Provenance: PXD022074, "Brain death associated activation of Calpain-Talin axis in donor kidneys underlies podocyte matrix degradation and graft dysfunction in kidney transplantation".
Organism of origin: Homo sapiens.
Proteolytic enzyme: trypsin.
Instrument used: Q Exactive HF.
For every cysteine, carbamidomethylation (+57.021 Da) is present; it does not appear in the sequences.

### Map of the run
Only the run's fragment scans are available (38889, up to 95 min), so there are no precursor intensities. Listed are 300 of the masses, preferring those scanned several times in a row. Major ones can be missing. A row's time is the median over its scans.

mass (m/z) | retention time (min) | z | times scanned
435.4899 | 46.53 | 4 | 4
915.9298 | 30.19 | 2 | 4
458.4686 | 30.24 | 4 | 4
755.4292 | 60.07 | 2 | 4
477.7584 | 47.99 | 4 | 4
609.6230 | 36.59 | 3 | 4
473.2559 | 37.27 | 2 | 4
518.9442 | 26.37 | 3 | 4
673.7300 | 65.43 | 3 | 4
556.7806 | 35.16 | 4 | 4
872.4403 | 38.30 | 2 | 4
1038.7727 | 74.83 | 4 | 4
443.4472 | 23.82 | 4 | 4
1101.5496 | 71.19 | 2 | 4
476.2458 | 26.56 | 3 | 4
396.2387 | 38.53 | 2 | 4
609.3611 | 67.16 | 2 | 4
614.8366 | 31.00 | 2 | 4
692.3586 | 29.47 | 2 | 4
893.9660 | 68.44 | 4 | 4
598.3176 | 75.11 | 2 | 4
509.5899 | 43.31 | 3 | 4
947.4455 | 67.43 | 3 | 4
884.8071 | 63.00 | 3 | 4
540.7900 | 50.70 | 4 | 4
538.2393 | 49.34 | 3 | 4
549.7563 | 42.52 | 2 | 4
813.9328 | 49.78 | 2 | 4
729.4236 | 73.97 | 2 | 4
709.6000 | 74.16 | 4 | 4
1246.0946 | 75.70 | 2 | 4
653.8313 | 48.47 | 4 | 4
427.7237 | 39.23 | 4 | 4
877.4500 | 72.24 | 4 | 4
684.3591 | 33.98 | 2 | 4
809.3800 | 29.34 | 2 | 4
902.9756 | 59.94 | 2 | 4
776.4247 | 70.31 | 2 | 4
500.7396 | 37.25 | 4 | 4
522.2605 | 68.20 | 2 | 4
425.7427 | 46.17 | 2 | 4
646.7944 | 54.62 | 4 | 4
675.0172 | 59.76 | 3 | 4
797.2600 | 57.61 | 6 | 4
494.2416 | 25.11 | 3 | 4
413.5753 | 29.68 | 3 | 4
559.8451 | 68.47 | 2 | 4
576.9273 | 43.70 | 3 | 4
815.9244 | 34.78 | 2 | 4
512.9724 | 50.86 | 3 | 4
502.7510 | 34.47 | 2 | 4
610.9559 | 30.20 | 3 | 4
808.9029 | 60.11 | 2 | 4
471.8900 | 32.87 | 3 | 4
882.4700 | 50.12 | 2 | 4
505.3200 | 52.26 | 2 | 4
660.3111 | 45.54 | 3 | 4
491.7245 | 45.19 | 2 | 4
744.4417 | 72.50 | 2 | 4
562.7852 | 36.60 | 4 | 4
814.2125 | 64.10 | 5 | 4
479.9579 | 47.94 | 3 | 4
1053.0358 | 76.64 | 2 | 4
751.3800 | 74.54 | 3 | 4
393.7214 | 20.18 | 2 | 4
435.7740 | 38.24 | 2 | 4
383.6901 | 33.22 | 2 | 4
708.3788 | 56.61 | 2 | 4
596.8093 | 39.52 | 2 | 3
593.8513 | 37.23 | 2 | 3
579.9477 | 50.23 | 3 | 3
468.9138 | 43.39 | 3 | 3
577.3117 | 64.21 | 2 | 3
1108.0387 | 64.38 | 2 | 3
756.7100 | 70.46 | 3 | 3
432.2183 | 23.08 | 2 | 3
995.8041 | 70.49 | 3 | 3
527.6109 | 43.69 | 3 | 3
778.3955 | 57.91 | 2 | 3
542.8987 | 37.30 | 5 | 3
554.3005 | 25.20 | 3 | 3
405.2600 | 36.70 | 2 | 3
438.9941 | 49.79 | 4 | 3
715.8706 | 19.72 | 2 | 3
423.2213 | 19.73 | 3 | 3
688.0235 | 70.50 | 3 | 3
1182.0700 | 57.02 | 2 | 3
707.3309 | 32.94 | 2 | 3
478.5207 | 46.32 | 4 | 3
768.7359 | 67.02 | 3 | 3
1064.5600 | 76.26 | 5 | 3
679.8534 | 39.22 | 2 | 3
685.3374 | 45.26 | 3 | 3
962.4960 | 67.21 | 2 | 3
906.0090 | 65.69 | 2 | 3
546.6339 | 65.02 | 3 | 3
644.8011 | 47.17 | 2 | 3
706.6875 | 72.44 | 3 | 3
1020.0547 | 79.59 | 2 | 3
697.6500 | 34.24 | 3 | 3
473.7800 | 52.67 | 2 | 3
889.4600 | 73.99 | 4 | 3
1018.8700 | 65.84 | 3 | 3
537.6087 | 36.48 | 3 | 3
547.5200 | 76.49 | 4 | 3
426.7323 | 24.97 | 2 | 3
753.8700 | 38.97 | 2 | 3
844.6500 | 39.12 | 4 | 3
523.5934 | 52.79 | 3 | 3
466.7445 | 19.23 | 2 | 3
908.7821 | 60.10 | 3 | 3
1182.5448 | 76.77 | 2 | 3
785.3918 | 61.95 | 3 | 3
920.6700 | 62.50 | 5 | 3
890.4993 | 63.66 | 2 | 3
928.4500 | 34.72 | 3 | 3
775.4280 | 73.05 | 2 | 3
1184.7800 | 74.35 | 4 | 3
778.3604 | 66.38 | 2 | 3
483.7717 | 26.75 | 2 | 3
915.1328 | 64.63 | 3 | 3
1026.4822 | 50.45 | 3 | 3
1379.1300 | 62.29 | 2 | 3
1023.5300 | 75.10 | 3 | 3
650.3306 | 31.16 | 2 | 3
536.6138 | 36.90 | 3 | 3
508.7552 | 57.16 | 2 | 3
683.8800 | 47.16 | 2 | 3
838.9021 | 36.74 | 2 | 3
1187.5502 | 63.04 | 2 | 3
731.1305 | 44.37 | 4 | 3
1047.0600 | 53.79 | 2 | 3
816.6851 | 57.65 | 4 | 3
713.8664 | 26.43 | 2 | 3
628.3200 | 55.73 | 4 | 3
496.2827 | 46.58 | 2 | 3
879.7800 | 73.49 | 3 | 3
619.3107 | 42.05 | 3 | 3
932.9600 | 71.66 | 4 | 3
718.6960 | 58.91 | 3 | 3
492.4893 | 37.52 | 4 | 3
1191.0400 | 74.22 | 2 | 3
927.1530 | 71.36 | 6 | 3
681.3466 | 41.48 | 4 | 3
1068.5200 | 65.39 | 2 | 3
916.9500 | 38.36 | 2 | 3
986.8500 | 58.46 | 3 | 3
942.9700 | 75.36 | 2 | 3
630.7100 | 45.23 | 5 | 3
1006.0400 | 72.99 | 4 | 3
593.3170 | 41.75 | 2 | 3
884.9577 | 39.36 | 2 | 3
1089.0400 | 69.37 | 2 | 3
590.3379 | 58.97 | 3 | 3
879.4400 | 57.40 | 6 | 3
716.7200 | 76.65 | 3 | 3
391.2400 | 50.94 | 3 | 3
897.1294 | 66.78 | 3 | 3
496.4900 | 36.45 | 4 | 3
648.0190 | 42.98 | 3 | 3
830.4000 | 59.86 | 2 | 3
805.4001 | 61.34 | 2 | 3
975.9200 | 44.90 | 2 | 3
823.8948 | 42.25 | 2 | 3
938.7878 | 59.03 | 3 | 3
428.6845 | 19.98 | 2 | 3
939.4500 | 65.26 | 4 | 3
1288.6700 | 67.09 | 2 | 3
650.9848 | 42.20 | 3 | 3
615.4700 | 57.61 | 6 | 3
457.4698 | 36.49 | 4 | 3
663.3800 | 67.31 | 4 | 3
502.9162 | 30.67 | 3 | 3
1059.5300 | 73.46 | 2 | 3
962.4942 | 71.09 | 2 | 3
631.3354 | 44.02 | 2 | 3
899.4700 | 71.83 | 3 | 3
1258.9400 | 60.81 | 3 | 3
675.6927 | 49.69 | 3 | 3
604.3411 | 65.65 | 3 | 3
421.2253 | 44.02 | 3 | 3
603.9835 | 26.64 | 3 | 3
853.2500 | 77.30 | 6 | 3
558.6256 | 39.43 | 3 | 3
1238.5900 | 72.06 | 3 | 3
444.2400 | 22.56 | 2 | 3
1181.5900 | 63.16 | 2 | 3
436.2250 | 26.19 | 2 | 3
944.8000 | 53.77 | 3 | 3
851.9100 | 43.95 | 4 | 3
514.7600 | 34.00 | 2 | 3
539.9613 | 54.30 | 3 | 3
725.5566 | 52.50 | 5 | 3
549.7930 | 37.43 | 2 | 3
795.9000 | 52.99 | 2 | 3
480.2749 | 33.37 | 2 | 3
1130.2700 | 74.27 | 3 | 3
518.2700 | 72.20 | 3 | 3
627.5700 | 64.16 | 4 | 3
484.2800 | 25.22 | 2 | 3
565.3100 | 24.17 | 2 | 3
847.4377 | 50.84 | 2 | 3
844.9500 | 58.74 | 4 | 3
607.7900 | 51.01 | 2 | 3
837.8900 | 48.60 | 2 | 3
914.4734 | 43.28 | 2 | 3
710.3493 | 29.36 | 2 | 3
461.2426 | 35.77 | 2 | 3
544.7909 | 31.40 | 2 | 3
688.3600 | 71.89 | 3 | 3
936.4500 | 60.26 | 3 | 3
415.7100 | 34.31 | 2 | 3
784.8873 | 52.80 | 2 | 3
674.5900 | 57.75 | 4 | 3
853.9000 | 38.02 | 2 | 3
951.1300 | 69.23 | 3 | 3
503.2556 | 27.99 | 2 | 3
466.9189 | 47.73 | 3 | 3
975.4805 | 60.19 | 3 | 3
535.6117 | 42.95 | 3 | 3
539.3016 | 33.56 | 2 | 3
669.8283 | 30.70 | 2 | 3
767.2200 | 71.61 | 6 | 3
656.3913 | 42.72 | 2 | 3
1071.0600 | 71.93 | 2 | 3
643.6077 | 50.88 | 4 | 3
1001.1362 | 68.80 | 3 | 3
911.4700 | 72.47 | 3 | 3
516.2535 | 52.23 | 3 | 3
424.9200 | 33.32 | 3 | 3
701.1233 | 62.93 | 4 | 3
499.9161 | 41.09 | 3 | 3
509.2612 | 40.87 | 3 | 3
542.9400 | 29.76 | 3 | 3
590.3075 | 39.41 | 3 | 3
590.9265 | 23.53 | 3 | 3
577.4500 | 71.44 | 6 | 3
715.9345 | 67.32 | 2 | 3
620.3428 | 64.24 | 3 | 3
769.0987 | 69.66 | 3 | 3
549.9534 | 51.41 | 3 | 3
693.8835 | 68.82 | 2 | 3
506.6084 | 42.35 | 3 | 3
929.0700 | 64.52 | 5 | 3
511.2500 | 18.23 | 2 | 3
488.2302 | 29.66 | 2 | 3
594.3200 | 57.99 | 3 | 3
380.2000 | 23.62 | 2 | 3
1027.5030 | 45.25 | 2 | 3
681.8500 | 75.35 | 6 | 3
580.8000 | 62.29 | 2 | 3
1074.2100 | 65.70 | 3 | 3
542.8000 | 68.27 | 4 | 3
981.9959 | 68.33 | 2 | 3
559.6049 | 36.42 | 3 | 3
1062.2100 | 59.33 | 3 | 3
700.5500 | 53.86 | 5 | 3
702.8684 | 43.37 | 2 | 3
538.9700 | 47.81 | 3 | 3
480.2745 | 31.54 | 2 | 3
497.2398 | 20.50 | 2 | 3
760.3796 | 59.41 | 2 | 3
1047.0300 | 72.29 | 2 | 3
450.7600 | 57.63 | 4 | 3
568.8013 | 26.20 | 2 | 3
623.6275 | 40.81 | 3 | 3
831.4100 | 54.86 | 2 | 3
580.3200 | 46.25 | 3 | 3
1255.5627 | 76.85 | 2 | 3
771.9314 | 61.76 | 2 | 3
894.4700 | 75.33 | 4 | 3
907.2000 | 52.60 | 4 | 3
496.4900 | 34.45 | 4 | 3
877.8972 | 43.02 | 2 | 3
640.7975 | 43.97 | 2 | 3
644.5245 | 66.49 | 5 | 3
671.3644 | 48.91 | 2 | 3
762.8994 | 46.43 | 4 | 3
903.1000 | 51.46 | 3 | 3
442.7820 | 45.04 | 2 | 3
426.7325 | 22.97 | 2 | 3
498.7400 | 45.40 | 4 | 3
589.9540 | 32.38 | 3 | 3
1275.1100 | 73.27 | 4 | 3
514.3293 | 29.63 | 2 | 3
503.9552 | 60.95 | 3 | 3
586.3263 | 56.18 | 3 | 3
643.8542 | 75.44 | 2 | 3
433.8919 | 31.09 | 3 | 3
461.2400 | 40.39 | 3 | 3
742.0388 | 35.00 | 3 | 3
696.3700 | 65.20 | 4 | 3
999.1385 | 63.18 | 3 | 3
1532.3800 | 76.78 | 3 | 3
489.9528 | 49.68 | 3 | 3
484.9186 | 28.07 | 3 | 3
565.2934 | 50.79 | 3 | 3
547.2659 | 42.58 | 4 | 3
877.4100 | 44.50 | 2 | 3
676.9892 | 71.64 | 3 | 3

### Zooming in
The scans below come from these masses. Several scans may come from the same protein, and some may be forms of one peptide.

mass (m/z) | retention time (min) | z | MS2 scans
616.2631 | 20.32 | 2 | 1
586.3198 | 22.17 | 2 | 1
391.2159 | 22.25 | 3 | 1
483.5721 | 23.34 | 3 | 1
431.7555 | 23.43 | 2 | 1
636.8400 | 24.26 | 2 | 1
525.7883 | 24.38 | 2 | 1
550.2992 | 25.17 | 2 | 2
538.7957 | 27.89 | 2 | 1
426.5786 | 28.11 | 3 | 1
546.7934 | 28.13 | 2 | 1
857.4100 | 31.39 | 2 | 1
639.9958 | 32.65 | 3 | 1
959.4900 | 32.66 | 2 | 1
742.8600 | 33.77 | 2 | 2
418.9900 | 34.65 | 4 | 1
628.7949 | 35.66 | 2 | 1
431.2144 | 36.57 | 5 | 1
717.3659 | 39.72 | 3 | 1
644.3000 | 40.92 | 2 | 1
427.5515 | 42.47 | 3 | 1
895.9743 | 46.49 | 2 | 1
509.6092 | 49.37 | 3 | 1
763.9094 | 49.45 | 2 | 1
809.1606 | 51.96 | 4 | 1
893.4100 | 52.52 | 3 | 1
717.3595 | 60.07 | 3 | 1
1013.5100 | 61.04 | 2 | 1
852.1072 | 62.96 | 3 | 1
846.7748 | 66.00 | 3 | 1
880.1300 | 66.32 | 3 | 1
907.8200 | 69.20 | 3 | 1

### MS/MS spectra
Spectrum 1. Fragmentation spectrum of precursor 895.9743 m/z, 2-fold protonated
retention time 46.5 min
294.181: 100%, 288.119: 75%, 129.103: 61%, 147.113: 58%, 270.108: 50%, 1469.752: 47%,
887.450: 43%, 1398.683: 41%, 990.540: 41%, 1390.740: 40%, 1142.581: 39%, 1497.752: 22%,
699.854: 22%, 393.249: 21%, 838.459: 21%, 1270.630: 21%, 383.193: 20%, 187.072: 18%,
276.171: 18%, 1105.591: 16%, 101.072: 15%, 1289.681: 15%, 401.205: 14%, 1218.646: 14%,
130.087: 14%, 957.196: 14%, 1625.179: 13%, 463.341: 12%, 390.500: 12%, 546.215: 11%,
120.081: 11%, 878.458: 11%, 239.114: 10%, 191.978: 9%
What each peak is: 101.072 Imm-Q, 120.081 Imm-F, 129.103 y_1-H2O, 130.087 y_1-NH3, 147.113 y_1, 187.072 b_2, 270.108 b_3-H2O, 276.171 y_2-H2O, 288.119 b_3, 294.181 y_2, 383.193 b_4-H2O, 393.249 y_3, 401.205 b_4, 699.854 b_13(2+), 838.459 y_15(2+), 887.450 parent-NH3(2+), 990.540 y_8, 1105.591 y_9, 1142.581 b_11, 1218.646 y_10, 1270.630 b_12, 1289.681 y_11, 1390.740 y_12, 1398.683 b_13, 1497.752 b_14
ID: DATLTALDRGQQQVFK
P(correct): 99%

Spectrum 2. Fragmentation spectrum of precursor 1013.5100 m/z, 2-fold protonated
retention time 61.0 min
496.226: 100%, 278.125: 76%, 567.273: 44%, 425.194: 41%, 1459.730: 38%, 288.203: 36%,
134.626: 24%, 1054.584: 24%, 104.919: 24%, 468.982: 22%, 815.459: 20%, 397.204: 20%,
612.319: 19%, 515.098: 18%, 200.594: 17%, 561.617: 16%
What each peak is: 278.125 b_3, 288.203 y_2, 425.194 b_4, 496.226 b_5, 567.273 b_6, 1054.584 y_9, 1459.730 y_12
ID: (+26.02)-GGHFAAFEEPELLAQDIR
P(correct): 40%

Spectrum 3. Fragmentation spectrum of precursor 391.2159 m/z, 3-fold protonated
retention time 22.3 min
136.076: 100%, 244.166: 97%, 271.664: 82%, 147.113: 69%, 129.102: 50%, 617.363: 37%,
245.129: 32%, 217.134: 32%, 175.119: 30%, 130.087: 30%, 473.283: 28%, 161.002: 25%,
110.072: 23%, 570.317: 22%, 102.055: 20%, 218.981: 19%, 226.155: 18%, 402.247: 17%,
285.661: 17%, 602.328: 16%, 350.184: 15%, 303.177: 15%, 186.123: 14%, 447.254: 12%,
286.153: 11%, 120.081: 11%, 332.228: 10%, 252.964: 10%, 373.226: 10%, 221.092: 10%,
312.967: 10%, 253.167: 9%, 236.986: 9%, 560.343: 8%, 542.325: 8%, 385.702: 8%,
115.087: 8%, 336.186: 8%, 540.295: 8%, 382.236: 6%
What each peak is: 102.055 Imm-E, 110.072 Imm-H, 136.076 Imm-Y, 175.119 y_1, 217.134 b_3(2+), 253.167 b_2-NH3, 285.661 b_4(2+), 286.153 y_2-NH3, 303.177 y_2, 350.184 b_5(2+), 385.702 b_6(2+), 402.247 y_3, 473.283 y_4, 542.325 a_4, 570.317 b_4, 602.328 y_5
ID: IRYHEAVQR
P(correct): 99%

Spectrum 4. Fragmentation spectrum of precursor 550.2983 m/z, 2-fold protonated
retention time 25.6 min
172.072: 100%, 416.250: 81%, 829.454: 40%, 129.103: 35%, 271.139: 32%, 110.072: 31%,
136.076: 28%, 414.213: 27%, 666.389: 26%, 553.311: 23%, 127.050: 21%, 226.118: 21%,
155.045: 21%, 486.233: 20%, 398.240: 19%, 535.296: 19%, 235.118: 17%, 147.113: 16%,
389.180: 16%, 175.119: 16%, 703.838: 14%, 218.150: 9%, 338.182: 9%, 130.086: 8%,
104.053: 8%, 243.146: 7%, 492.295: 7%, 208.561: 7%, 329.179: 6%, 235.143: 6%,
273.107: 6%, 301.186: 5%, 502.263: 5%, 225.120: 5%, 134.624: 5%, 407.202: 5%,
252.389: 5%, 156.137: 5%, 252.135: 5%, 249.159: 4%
What each peak is: 110.072 Imm-H, 129.103 y_1-H2O, 130.086 y_1-NH3, 136.076 Imm-Y, 147.113 y_1, 155.045 b_2-NH3, 172.072 b_2, 218.150 y_2, 235.118 HP internal, 243.146 a_3, 271.139 b_3, 301.186 y_3-H2O, 398.240 y_4-H2O, 407.202 HPTA internal, 414.213 YIH internal, 416.250 y_4, 535.296 y_5-H2O, 553.311 y_5, 666.389 y_6, 829.454 y_7
ID: GNVYIHPTAK
P(correct): 99%

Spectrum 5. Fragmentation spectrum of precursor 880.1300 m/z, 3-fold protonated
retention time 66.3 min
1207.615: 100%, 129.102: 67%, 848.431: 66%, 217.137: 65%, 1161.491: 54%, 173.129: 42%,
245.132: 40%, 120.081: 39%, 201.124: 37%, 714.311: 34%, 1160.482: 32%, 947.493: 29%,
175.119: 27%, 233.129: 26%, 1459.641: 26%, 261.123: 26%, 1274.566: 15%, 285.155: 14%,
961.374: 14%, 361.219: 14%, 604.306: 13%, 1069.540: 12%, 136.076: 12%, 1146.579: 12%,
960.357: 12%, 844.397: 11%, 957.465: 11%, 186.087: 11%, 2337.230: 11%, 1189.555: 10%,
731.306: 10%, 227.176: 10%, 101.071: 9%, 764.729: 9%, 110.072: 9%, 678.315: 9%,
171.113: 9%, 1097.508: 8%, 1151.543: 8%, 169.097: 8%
What each peak is: 110.072 Imm-H, 120.081 Imm-F, 136.076 Imm-Y, 169.097 PA internal, 171.113 GL internal, 175.119 y_1, 217.137 a_2, 227.176 IL internal, 233.129 PY-CO internal, 245.132 b_2, 261.123 PY internal, 361.219 y_3, 604.306 y_11(2+), 678.315 y_6, 764.729 y_20(3+), 848.431 y_8, 947.493 y_9, 1146.579 y_20(2+), 1189.555 b_10, 1207.615 y_11
ID: MLTPAFHYDILKPYVGLMADSVR as its M+1 isotope
P(correct): 90%

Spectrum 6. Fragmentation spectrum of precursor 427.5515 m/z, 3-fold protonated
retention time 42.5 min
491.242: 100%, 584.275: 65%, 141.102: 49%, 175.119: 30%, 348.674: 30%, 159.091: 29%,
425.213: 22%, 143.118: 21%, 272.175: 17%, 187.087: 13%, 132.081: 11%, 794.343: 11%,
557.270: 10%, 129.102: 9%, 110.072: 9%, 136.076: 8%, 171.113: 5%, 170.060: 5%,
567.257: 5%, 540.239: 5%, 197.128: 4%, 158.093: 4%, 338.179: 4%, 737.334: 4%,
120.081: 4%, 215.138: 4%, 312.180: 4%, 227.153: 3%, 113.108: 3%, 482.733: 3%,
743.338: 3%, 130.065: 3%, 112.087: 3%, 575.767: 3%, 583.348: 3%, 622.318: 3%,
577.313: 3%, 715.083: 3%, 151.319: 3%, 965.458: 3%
What each peak is: 112.087 Imm-R-NH3, 136.076 Imm-Y, 143.118 GI-CO internal, 158.093 y_1-NH3, 159.091 Imm-W, 171.113 GI internal, 175.119 y_1, 272.175 a_2, 338.179 y_2, 348.674 y_5(2+), 425.213 y_3, 482.733 y_8-NH3(2+), 491.242 y_8(2+), 540.239 y_4, 575.767 y_9-NH3(2+), 584.275 y_9(2+), 794.343 y_6-NH3
ID: LWGIDRDSYR
P(correct): 99%

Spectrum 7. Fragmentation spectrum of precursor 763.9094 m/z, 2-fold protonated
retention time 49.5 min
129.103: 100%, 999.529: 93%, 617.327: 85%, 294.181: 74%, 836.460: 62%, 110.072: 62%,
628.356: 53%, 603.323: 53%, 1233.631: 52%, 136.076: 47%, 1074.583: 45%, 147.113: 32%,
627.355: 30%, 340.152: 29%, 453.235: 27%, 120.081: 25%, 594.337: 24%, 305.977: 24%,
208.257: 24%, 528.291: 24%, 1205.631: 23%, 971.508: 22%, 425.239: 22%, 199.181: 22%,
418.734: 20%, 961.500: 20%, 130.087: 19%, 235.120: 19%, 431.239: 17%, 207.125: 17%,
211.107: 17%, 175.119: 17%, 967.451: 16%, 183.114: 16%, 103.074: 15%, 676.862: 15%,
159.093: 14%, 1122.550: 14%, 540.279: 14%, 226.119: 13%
What each peak is: 110.072 Imm-H, 120.081 Imm-F, 129.103 y_1-H2O, 130.087 y_1-NH3, 136.076 Imm-Y, 147.113 y_1, 183.114 a_2, 207.125 PH-CO internal, 211.107 b_2, 235.120 PH internal, 294.181 y_2, 340.152 b_3, 418.734 b_7(2+), 425.239 a_4, 431.239 y_3, 453.235 b_4, 528.291 y_4, 540.279 b_9-NH3(2+), 594.337 y_9(2+), 617.327 b_10(2+), 836.460 b_7, 961.500 y_7, 999.529 b_8, 1074.583 y_8, 1233.631 b_10
ID: (-17.03)-QVEILNRYPHFK
P(correct): 99%

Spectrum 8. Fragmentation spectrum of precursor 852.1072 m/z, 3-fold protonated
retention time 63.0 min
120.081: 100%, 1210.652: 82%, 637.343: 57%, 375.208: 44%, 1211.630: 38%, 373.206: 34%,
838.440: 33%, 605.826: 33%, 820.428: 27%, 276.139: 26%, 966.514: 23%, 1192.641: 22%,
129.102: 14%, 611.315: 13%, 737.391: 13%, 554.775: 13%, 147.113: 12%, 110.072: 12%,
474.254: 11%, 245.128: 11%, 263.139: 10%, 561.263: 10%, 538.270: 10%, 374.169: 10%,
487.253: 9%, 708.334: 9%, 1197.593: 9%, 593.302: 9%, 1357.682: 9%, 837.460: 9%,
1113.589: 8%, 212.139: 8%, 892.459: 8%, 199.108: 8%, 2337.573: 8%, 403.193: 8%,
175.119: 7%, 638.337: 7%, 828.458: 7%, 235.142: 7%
What each peak is: 110.072 Imm-H, 120.081 Imm-F, 129.102 y_1-H2O, 147.113 y_1, 199.108 PT internal, 212.139 b_2-CH4SO, 235.142 VY-CO internal, 245.128 FP internal, 263.139 VY internal, 276.139 b_2, 373.206 y_3, 374.169 PFE internal, 375.208 b_3, 474.254 y_4, 487.253 PFEL internal, 538.270 b_4, 554.775 b_10-H2O(2+), 561.263 PTGFSA internal, 593.302 y_5-H2O, 605.826 y_10(2+), 611.315 y_5, 637.343 b_5, 828.458 b_8-CH4SO, 892.459 b_8, 966.514 y_8, 1113.589 y_9, 1192.641 y_10-H2O, 1197.593 b_11, 1210.652 y_10
ID: M(+15.99)KVYVPTGFSAFPFELLHTPEK
P(correct): 99%

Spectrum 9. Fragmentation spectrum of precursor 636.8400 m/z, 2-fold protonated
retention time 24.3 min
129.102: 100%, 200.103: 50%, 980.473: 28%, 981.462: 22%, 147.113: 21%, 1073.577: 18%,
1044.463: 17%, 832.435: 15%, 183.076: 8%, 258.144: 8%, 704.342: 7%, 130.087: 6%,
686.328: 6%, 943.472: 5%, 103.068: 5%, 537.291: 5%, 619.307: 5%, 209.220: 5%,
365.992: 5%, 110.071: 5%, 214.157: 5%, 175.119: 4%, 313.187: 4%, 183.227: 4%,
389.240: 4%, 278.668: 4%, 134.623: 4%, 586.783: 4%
What each peak is: 129.102 y_1-H2O, 130.087 y_1-NH3, 147.113 y_1, 183.076 b_2-NH3, 200.103 b_2, 258.144 y_2-H2O, 313.187 b_3, 389.240 y_3, 537.291 y_9(2+), 686.328 y_6-H2O, 704.342 y_6, 832.435 y_7, 943.472 y_8-NH3, 1073.577 y_9
ID: AQLQKEGELEK
P(correct): 90%

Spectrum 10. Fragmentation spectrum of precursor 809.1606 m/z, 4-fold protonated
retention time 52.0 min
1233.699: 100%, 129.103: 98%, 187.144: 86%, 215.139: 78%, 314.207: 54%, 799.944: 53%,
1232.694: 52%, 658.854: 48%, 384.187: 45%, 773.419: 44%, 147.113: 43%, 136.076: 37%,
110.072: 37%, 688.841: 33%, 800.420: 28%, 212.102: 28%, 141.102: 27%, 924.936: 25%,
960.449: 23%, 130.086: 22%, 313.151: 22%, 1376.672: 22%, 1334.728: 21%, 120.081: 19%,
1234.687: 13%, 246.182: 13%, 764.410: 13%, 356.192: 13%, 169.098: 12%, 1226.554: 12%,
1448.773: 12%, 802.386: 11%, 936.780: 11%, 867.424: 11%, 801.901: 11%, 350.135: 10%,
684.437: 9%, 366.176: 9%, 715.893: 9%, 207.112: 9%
What each peak is: 110.072 Imm-H, 129.103 y_1-H2O, 130.086 y_1-NH3, 136.076 Imm-Y, 147.113 y_1, 187.144 a_2, 215.139 b_2, 246.182 y_2, 314.207 b_3, 684.437 b_6, 801.901 y_13(2+), 867.424 y_14(2+), 924.936 y_15(2+), 960.449 y_16(2+)
ID: TLVIKEVSSEDIADMHSNLSNYHQYIVK
P(correct): 90%

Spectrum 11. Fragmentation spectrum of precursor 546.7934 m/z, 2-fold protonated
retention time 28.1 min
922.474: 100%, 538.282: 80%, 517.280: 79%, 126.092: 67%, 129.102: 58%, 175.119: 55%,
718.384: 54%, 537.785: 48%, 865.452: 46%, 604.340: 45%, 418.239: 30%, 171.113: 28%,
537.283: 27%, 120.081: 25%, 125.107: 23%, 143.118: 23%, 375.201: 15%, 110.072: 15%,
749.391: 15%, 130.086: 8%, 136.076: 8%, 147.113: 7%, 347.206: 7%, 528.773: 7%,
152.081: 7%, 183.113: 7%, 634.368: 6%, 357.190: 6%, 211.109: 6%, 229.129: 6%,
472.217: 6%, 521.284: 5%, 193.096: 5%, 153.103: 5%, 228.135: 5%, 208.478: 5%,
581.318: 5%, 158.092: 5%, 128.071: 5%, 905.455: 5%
What each peak is: 120.081 Imm-F, 143.118 a_1, 158.092 y_1-NH3, 171.113 b_1, 175.119 y_1, 211.109 b_2-NH3, 228.135 b_2, 229.129 y_2-NH3, 347.206 y_3, 357.190 b_3-H2O, 375.201 b_3, 418.239 y_4, 472.217 b_4-NH3, 537.785 parent-H2O(2+), 538.282 parent-NH3(2+), 604.340 y_6, 718.384 y_7, 865.452 y_8, 905.455 y_9-NH3, 922.474 y_9
ID: (+42.01)-KGFNSVATAR
P(correct): 90%

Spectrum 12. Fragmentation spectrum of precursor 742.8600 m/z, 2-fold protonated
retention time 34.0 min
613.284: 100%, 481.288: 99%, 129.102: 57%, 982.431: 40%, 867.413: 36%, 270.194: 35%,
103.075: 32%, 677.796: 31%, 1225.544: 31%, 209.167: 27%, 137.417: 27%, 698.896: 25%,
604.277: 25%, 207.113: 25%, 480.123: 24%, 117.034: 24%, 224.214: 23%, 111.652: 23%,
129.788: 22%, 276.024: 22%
What each peak is: 270.194 b_2, 481.288 b_4, 604.277 b_10-H2O(2+), 613.284 b_10(2+), 867.413 b_7, 982.431 b_8, 1225.544 b_10
ID: RLPNPCEDKDQL
P(correct): 90%

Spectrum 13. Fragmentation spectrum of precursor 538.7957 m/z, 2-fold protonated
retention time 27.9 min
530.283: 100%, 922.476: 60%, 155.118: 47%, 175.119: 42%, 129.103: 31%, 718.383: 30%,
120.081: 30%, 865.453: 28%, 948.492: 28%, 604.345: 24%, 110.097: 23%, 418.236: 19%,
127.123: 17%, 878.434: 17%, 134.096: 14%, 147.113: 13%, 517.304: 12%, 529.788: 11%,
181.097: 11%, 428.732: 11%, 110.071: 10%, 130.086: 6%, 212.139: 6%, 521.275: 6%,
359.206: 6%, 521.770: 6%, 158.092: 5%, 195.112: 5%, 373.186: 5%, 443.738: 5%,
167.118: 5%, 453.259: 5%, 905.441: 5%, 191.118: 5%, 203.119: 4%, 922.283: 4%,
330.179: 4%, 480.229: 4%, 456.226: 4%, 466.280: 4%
Compared with scan 11, this peptide measures about 16.00 Da lighter. Recurring here: scan 11's y_1, y_4, y_6, y_7, y_8 and y_9. Shifted by that mass: scan 11's b_1 to 155.118, b_2 to 212.139, b_3 to 359.206.
What each peak is: 120.081 Imm-F, 127.123 a_1, 155.118 b_1, 158.092 y_1-NH3, 175.119 y_1, 195.112 b_2-NH3, 212.139 b_2, 330.179 b_6(2+), 359.206 b_3, 418.236 y_4, 456.226 b_4-NH3, 517.304 y_5, 529.788 parent-H2O(2+), 530.283 parent-NH3(2+), 604.345 y_6, 718.383 y_7, 865.453 y_8, 905.441 y_9-NH3, 922.476 y_9
ID: (+26.02)-KGFNSVATAR
P(correct): 90%

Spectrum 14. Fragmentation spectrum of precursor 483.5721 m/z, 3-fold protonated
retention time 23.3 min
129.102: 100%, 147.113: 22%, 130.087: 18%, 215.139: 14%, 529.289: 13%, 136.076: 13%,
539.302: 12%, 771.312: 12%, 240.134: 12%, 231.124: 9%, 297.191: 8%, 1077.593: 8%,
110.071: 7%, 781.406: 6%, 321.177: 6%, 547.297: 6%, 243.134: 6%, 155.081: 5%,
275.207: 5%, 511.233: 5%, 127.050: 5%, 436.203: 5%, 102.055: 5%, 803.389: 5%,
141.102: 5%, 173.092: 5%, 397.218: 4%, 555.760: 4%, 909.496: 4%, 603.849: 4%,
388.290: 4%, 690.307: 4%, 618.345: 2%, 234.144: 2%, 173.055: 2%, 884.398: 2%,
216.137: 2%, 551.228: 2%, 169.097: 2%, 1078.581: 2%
What each peak is: 102.055 a_1, 110.071 Imm-H, 129.102 y_1-H2O, 130.087 y_1-NH3, 136.076 Imm-Y, 147.113 y_1, 173.092 a_2, 216.137 y_2-H2O, 234.144 y_2, 321.177 y_3, 436.203 y_4, 511.233 y_9(2+), 547.297 b_5-H2O, 551.228 y_5, 555.760 b_10-H2O(2+), 771.312 y_7, 884.398 y_8
ID: EAVKHIGYDDSSK
P(correct): 99%

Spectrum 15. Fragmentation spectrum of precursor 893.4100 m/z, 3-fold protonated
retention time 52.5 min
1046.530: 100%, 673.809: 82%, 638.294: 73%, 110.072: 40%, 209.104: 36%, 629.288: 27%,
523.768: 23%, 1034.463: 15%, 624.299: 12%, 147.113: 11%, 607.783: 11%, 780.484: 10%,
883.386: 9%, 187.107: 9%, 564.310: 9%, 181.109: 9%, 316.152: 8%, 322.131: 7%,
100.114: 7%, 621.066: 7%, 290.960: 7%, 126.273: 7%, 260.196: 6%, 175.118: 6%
What each peak is: none made
ID: unassigned

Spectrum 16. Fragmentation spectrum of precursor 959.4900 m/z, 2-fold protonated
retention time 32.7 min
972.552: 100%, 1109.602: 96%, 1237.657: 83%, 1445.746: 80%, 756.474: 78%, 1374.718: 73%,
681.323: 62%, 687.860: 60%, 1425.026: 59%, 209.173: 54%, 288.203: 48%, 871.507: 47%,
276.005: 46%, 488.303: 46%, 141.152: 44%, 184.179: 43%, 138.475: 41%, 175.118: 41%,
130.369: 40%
What each peak is: 175.118 y_1, 288.203 y_2, 681.323 b_6, 687.860 y_11(2+), 756.474 y_6, 871.507 y_7, 972.552 y_8, 1109.602 y_9, 1237.657 y_10, 1374.718 y_11, 1445.746 y_12
ID: ACQLAHQHTDQVIQLR
P(correct): 99%

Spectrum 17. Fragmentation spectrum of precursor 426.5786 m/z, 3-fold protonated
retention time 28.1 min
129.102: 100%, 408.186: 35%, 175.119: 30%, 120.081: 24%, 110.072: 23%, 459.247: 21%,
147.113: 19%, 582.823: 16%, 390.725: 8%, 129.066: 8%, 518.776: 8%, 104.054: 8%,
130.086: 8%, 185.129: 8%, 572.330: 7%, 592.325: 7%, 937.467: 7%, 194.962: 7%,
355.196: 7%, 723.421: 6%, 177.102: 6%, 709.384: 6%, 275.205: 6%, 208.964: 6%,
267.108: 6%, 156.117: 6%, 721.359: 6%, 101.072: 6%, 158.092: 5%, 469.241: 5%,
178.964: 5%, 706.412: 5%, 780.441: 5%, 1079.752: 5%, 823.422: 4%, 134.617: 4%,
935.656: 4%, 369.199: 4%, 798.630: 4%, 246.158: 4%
What each peak is: 110.072 Imm-H, 120.081 Imm-F, 158.092 y_1-NH3, 175.119 y_1, 355.196 y_5(2+), 459.247 y_3, 469.241 y_7(2+), 518.776 y_8(2+), 572.330 y_4, 582.823 y_9(2+), 709.384 y_5, 823.422 y_6, 937.467 y_7
ID: IKVNNHLFHR
P(correct): 99%

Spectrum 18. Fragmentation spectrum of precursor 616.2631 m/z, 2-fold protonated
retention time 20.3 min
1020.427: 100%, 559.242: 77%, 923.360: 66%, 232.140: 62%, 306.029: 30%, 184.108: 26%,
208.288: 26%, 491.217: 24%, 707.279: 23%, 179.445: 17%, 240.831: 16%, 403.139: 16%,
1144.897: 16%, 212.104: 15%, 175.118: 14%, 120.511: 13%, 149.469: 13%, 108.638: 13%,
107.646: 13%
What each peak is: 175.118 y_1, 184.108 a_2, 212.104 b_2, 232.140 y_2, 491.217 y_5, 559.242 y_11(2+), 923.360 y_9, 1020.427 y_10
ID: NPPSESEGSDGR
P(correct): 99%

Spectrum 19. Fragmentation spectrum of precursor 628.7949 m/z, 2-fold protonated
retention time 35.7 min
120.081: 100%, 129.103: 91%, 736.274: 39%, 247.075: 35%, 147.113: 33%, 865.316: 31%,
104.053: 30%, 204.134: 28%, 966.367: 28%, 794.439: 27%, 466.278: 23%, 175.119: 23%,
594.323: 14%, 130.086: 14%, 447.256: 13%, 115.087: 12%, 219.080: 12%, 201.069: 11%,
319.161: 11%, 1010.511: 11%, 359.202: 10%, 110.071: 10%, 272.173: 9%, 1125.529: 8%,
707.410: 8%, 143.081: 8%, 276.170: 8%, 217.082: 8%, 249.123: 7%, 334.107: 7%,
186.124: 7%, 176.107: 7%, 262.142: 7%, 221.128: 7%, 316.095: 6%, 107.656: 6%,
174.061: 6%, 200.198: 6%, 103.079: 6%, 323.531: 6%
What each peak is: 104.053 Imm-M, 120.081 Imm-F, 129.103 y_1-H2O, 130.086 y_1-NH3, 147.113 y_1, 186.124 y_2-H2O, 204.134 y_2, 217.082 SE internal, 219.080 a_2, 247.075 b_2, 276.170 FK internal, 316.095 b_3-H2O, 319.161 y_3, 334.107 b_3, 447.256 y_4, 594.323 y_5, 707.410 y_6, 794.439 y_7, 1010.511 y_9
ID: MDSESLFKDGK
P(correct): 99%

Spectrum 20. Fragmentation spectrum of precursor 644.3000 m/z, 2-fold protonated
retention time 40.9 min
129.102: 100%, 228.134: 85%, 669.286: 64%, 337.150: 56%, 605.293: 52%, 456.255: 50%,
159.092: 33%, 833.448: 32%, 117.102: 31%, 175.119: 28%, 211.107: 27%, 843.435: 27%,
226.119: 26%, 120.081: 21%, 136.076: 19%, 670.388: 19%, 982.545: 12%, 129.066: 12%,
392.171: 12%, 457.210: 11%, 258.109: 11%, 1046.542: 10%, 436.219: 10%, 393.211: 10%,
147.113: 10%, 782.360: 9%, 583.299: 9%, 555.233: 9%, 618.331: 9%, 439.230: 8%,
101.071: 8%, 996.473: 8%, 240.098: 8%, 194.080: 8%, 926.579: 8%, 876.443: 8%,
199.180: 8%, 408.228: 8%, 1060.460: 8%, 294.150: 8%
What each peak is: 101.071 Imm-Q, 129.102 y_1-H2O, 136.076 Imm-Y, 147.113 y_1, 211.107 b_2-NH3, 228.134 b_2, 294.150 y_2, 393.211 y_3-CH4SO, 457.210 y_3, 605.293 y_5-CH4SO, 669.286 y_5, 1060.460 y_8
ID: VQLYDPDYM(+15.99)K
P(correct): 99%

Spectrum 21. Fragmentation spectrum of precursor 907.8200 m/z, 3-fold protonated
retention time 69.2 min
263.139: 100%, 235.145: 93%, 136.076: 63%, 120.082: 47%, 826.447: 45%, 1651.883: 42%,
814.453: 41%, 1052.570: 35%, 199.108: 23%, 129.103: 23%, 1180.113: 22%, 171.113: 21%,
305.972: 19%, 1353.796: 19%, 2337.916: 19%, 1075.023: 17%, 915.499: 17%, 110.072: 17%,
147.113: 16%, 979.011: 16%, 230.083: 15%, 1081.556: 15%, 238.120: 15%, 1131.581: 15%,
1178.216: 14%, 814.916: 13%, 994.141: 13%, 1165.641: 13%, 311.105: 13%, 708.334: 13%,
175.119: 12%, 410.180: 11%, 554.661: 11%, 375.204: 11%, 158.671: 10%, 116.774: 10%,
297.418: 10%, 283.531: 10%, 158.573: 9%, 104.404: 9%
What each peak is: 110.072 Imm-H, 120.082 Imm-F, 136.076 Imm-Y, 171.113 PT-CO internal, 175.119 y_1, 199.108 PT internal, 235.145 a_2, 263.139 b_2, 814.453 y_6, 826.447 y_13(2+), 915.499 y_7, 979.011 y_16(2+), 1052.570 y_8, 1131.581 y_19(2+), 1165.641 y_9, 1180.113 y_20(2+), 1651.883 y_13
ID: VYVPTGFSAFPFELLHTPEKWVR as its M+1 isotope
P(correct): 90%

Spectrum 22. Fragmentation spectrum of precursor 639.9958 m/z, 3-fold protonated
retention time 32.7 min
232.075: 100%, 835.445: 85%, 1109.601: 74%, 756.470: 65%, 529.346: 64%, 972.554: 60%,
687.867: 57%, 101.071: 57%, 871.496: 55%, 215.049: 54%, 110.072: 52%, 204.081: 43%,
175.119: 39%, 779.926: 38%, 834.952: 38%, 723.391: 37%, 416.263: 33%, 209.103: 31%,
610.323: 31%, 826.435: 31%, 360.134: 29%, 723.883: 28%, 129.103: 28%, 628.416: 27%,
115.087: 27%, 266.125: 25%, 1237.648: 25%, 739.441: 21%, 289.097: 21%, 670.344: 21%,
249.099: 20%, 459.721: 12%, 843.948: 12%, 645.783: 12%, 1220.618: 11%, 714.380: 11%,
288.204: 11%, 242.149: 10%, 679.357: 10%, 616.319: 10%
Same neutral mass as scan 16, in a different charge state and at about the same time. The peaks in common include that scan's y_1, y_2, y_6, y_7, y_8, y_9, y_10 and y_11(2+).
What each peak is: 101.071 Imm-Q, 110.072 Imm-H, 175.119 y_1, 204.081 a_2, 209.103 AH internal, 232.075 b_2, 242.149 QL internal, 266.125 HQ internal, 288.204 y_2, 289.097 CQ internal, 360.134 b_3, 416.263 y_3, 529.346 y_4, 610.323 y_10-H2O(2+), 616.319 y_15(3+), 628.416 y_5, 645.783 b_11(2+), 679.357 y_11-NH3(2+), 687.867 y_11(2+), 714.380 y_12-H2O(2+), 723.391 y_12(2+), 739.441 y_6-NH3, 756.470 y_6, 779.926 y_13(2+), 834.952 y_14-H2O(2+), 835.445 y_14-NH3(2+), 843.948 y_14(2+), 871.496 y_7, 972.554 y_8, 1109.601 y_9, 1220.618 y_10-NH3, 1237.648 y_10
ID: ACQLAHQHTDQVIQLR
P(correct): 99%

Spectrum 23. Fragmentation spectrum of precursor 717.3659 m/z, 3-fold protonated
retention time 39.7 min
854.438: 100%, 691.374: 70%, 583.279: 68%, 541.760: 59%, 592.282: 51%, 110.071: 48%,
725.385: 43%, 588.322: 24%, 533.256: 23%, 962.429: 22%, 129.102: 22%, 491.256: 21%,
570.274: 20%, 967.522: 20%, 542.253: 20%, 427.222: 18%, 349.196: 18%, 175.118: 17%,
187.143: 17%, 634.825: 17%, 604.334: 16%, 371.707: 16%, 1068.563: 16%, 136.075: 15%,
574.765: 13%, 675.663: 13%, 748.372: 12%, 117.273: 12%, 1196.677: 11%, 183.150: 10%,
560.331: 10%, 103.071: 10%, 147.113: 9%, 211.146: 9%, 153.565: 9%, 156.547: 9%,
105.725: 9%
What each peak is: 110.071 Imm-H, 136.075 Imm-Y, 175.118 y_1, 427.222 b_7(2+), 491.256 y_5, 533.256 b_9-NH3(2+), 541.760 b_9(2+), 560.331 a_5, 583.279 b_10-H2O(2+), 588.322 b_5, 592.282 b_10(2+), 604.334 y_6, 691.374 y_7, 725.385 b_6, 854.438 y_8, 967.522 y_9, 1068.563 y_10
ID: VRNAFHQNDTIYSLTSAGR
P(correct): 99%

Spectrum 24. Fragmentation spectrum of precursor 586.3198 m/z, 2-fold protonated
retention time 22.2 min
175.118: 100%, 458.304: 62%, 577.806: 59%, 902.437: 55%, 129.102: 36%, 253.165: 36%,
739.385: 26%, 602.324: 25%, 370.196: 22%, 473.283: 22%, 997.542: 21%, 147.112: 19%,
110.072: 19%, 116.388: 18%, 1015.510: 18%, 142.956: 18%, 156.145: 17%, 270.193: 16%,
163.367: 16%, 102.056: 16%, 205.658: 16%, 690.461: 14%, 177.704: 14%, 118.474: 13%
The same neutral mass as scan 3, at another charge and at about the same time. The peaks in common include scan 3's y_1, y_4 and y_5.
What each peak is: 102.056 Imm-E, 110.072 Imm-H, 175.118 y_1, 253.165 b_2-NH3, 270.193 b_2, 370.196 y_6(2+), 473.283 y_4, 577.806 parent-NH3(2+), 602.324 y_5, 739.385 y_6, 902.437 y_7
ID: IRYHEAVQR
P(correct): 99%

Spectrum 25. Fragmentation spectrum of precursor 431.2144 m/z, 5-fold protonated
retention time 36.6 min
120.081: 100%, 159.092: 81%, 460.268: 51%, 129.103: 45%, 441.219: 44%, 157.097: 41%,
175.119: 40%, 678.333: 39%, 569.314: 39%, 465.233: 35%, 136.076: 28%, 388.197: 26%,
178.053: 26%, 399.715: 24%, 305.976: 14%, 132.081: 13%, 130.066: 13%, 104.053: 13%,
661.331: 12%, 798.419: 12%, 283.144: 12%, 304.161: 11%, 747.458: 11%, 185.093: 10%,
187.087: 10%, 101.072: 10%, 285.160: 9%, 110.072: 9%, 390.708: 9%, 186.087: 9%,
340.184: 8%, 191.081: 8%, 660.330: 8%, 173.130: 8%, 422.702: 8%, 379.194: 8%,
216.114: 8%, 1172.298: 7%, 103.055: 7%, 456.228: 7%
What each peak is: 101.072 Imm-Q, 104.053 Imm-M, 110.072 Imm-H, 120.081 Imm-F, 136.076 Imm-Y, 159.092 Imm-W, 175.119 y_1, 186.087 GQ internal, 283.144 a_2, 285.160 y_4(2+), 304.161 y_2, 340.184 y_5-H2O(2+), 390.708 y_6-H2O(2+), 399.715 y_6(2+), 441.219 y_3, 456.228 y_7-H2O(2+), 465.233 y_7(2+), 569.314 y_4, 798.419 y_6
ID: FYKENLGQGWMTQKHER
P(correct): 90%

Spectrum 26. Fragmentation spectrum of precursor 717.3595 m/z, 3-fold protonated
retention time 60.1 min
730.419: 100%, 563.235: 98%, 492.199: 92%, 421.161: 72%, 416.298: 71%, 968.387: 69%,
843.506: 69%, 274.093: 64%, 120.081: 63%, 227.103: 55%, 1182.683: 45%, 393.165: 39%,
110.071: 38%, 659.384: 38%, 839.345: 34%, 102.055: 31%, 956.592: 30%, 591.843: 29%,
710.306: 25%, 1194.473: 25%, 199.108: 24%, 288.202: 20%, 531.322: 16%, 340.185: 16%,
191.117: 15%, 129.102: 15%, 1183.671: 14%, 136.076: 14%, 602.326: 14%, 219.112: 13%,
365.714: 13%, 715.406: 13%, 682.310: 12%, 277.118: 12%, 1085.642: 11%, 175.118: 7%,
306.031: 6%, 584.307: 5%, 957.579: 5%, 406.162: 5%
What each peak is: none made
ID: no confident match

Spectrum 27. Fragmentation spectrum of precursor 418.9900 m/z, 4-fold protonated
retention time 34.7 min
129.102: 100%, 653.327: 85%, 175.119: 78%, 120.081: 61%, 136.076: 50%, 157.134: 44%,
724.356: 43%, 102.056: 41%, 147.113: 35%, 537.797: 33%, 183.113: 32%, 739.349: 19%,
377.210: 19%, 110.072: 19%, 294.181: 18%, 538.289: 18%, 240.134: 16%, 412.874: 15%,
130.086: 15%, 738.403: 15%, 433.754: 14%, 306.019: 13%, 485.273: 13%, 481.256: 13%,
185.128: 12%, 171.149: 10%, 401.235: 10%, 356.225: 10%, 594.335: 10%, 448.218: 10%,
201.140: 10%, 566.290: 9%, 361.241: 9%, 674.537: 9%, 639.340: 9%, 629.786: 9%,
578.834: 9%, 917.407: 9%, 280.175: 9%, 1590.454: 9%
What each peak is: 102.056 Imm-E, 110.072 Imm-H, 120.081 b_2-H2O(2+), 129.102 y_1-H2O, 130.086 y_1-NH3, 136.076 Imm-Y, 147.113 y_1, 240.134 b_2-NH3, 294.181 y_2, 356.225 b_3, 481.256 y_7(2+), 485.273 b_4, 537.797 y_8(2+), 594.335 y_9(2+)
ID: KQVEILNRYPHFK as its M+1 isotope
P(correct): 99%

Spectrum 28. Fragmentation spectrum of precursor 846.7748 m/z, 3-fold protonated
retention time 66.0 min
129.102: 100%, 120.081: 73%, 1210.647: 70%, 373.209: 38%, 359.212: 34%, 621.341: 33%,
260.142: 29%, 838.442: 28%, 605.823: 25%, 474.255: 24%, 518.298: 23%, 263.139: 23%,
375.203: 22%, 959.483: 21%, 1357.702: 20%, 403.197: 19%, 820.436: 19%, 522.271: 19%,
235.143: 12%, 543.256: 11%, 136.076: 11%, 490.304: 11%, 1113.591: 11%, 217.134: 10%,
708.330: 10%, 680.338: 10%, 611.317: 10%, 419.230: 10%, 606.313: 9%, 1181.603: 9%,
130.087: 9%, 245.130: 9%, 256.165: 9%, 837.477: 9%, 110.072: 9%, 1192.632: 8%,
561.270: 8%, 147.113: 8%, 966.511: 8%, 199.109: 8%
Against scan 8, the neutral mass is about 16.00 Da lighter. Recurring here: scan 8's y_1, y_3, y_4, y_5, y_8, y_9, y_10 and y_10(2+). Shifted by that mass: that scan's b_2 to 260.142, b_3 to 359.212, b_4 to 522.271, b_5 to 621.341, b_11 to 1181.603.
What each peak is: 110.072 Imm-H, 120.081 Imm-F, 129.102 y_1-H2O, 130.087 y_1-NH3, 136.076 Imm-Y, 147.113 y_1, 199.109 PT internal, 217.134 FP-CO internal, 235.143 VY-CO internal, 245.130 FP internal, 260.142 b_2, 263.139 VY internal, 359.212 b_3, 373.209 y_3, 403.197 PTGF internal, 474.255 y_4, 490.304 KVYV internal, 522.271 b_4, 605.823 y_10(2+), 611.317 y_5, 621.341 b_5, 837.477 y_7, 959.483 y_17(2+), 966.511 y_8, 1113.591 y_9, 1181.603 b_11, 1192.632 y_10-H2O, 1210.647 y_10, 1357.702 y_11
ID: MKVYVPTGFSAFPFELLHTPEK
P(correct): 99%

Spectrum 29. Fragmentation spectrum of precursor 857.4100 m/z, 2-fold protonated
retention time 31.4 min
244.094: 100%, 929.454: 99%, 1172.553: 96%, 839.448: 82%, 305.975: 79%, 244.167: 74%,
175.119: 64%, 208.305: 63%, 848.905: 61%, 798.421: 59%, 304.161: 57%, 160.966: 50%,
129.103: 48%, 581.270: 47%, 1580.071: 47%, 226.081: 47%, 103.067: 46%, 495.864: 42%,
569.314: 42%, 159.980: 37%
Compared with scan 25, the neutral mass is about 438.23 Da lighter. Shared peaks include that scan's y_1, y_2, y_4 and y_6.
What each peak is: 175.119 y_1, 226.081 b_2-H2O, 244.094 b_2, 304.161 y_2, 569.314 y_4, 581.270 b_6-H2O, 798.421 y_6, 848.905 parent-NH3(2+), 929.454 y_7, 1172.553 y_9
ID: ENLGQGWMTQKHER
P(correct): 99%

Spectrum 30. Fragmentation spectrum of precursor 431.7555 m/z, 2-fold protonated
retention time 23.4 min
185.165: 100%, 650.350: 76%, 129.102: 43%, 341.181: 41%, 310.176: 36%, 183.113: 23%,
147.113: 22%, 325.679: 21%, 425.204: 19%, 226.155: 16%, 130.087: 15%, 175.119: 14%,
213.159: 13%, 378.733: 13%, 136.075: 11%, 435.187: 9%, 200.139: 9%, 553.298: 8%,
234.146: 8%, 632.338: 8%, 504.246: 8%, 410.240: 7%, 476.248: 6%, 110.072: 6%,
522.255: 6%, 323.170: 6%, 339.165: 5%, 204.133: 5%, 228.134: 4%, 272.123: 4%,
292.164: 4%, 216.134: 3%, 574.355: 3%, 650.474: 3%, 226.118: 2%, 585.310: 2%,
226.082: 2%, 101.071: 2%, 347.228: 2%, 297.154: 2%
What each peak is: 129.102 y_1-H2O, 130.087 y_1-NH3, 136.075 Imm-Y, 147.113 y_1, 185.165 a_2, 213.159 b_2, 226.155 PK internal, 292.164 y_2-H2O, 310.176 y_2, 325.679 y_5(2+), 341.181 PKD internal, 425.204 y_3, 504.246 PKDY internal, 553.298 y_4, 632.338 y_5-H2O, 650.350 y_5
ID: VIPKDYK
P(correct): 99%

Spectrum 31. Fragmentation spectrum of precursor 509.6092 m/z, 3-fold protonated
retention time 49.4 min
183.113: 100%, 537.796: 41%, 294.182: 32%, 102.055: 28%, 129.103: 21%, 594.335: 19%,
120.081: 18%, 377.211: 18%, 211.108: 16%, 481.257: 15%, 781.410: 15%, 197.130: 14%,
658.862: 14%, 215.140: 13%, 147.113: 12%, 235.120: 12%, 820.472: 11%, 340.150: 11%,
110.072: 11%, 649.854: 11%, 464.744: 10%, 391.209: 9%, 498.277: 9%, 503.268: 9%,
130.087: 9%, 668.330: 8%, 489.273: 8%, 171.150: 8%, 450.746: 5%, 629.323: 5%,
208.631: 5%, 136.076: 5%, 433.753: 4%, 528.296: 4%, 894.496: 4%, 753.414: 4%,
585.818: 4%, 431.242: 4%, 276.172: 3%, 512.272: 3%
Same neutral mass as scan 7, in a different charge state and at about the same time. The peaks in common include scan 7's b_2, b_3, y_1, y_2, y_3, y_4 and y_9(2+).
What each peak is: 102.055 Imm-E, 110.072 Imm-H, 120.081 Imm-F, 129.103 y_1-H2O, 130.087 y_1-NH3, 136.076 Imm-Y, 147.113 y_1, 183.113 a_2, 211.108 b_2, 235.120 PH internal, 276.172 y_2-H2O, 294.182 y_2, 340.150 b_3, 431.242 y_3, 481.257 y_7(2+), 528.296 y_4, 537.796 y_8(2+), 594.335 y_9(2+), 649.854 y_10-H2O(2+), 658.862 y_10(2+)
ID: (-17.03)-QVEILNRYPHFK
P(correct): 99%

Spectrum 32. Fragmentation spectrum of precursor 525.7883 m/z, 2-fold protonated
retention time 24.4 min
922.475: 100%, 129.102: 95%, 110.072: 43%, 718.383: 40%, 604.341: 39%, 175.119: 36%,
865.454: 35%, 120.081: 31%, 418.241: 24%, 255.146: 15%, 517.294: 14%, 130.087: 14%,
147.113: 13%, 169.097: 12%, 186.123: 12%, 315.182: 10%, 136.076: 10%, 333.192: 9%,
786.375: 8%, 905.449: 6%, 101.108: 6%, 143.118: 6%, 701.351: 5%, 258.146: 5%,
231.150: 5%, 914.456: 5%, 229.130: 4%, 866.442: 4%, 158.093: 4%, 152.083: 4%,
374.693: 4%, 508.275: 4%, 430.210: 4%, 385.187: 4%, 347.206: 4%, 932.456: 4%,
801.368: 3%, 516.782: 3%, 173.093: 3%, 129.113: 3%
Against scan 13, this peptide measures about 26.01 Da lighter. The peaks in common include scan 13's y_1, y_4, y_6, y_7, y_8 and y_9. Shifted by that mass: scan 13's b_2 to 186.123, b_3 to 333.192.
What each peak is: 101.108 a_1, 120.081 Imm-F, 129.113 Imm-R, 158.093 y_1-NH3, 169.097 b_2-NH3, 173.093 AT internal, 175.119 y_1, 186.123 b_2, 229.130 y_2-NH3, 258.146 SVA internal, 315.182 b_3-H2O, 333.192 b_3, 347.206 y_3, 418.241 y_4, 430.210 b_4-NH3, 516.782 parent-H2O(2+), 604.341 y_6, 701.351 y_7-NH3, 718.383 y_7, 865.454 y_8, 905.449 y_9-NH3, 922.475 y_9
ID: KGFNSVATAR
P(correct): 99%

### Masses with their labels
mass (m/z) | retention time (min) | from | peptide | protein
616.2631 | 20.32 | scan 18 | NPPSESEGSDGR | PIP4K2C
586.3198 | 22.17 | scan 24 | IRYHEAVQR | KMO
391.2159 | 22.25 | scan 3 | IRYHEAVQR | KMO
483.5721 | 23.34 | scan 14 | EAVKHIGYDDSSK | MAT2A
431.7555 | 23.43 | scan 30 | VIPKDYK | PRKAR1A (or a close relative)
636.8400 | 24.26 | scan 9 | AQLQKEGELEK | CYP4A11 (or a close relative)
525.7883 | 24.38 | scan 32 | KGFNSVATAR | EPHX1
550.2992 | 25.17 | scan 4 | GNVYIHPTAK | GMPPA
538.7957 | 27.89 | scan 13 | (+26.02)-KGFNSVATAR | EPHX1
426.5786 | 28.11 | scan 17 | IKVNNHLFHR | PIP4K2C
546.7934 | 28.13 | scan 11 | (+42.01)-KGFNSVATAR | EPHX1
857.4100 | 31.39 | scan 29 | ENLGQGWMTQKHER | EPHX1
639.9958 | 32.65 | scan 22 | ACQLAHQHTDQVIQLR | CYP4A11 (or a close relative)
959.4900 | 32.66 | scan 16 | ACQLAHQHTDQVIQLR | CYP4A11 (or a close relative)
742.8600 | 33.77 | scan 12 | RLPNPCEDKDQL | CYP4A11 (or a close relative)
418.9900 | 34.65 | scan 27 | KQVEILNRYPHFK as its M+1 isotope | EPHX1
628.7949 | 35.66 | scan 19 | MDSESLFKDGK | GMPPA
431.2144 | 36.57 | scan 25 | FYKENLGQGWMTQKHER | EPHX1
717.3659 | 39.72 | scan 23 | VRNAFHQNDTIYSLTSAGR | CYP4A11
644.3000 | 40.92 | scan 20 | VQLYDPDYM(+15.99)K | CYP4A11 (or a close relative)
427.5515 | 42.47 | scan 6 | LWGIDRDSYR | PRKAR1A (or a close relative)
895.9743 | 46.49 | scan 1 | DATLTALDRGQQQVFK | HADHA
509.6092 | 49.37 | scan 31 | (-17.03)-QVEILNRYPHFK | EPHX1
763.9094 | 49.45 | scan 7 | (-17.03)-QVEILNRYPHFK | EPHX1
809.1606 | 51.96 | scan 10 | TLVIKEVSSEDIADMHSNLSNYHQYIVK | PIP4K2C
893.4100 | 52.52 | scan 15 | unknown | -
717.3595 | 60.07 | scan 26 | unknown | -
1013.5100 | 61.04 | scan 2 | (+26.02)-GGHFAAFEEPELLAQDIR (only a guess) | EPHX1, if the peptide is right
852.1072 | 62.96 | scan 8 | M(+15.99)KVYVPTGFSAFPFELLHTPEK | EPHX1
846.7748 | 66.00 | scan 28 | MKVYVPTGFSAFPFELLHTPEK | EPHX1
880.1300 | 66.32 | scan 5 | MLTPAFHYDILKPYVGLMADSVR as its M+1 isotope | CYP4A11
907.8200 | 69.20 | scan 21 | VYVPTGFSAFPFELLHTPEKWVR as its M+1 isotope | EPHX1

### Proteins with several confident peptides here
- Scans 4 and 19: 2 peptides of Mannose-1-phosphate guanylyltransferase regulatory subunit alpha (GMPPA, Q96IJ6). These scans cover residues 285-294 and 369-379 of its 420 residues.
- Scans 5, 9, 12, 16, 20, 22 and 23: 6 peptides of Cytochrome P450 4A11 (CYP4A11, Q02928). These scans cover residues 97-106, 145-167, 232-250, 255-270, 272-282 and 508-519 of its 519 residues. 4 of the peptides could also come from a close relative.
- Scans 6 and 30: 2 peptides of cAMP-dependent protein kinase type I-alpha regulatory subunit (PRKAR1A, P10644). These scans cover residues 117-123 and 223-232 of its 381 residues. Each could also come from a close relative.
- Scans 7, 8, 11, 13, 21, 25, 27, 28, 29, 31 and 32: 7 peptides of Epoxide hydrolase 1 (EPHX1, P07099). These scans cover residues 105-117, 197-206 and 373-414 of its 455 residues. Scan 2 may belong here too.
- Scans 10, 17 and 18: 3 peptides of Phosphatidylinositol 5-phosphate 4-kinase type-2 gamma (PIP4K2C, Q8TBX8). These scans cover residues 82-91, 129-140 and 148-175 of its 421 residues.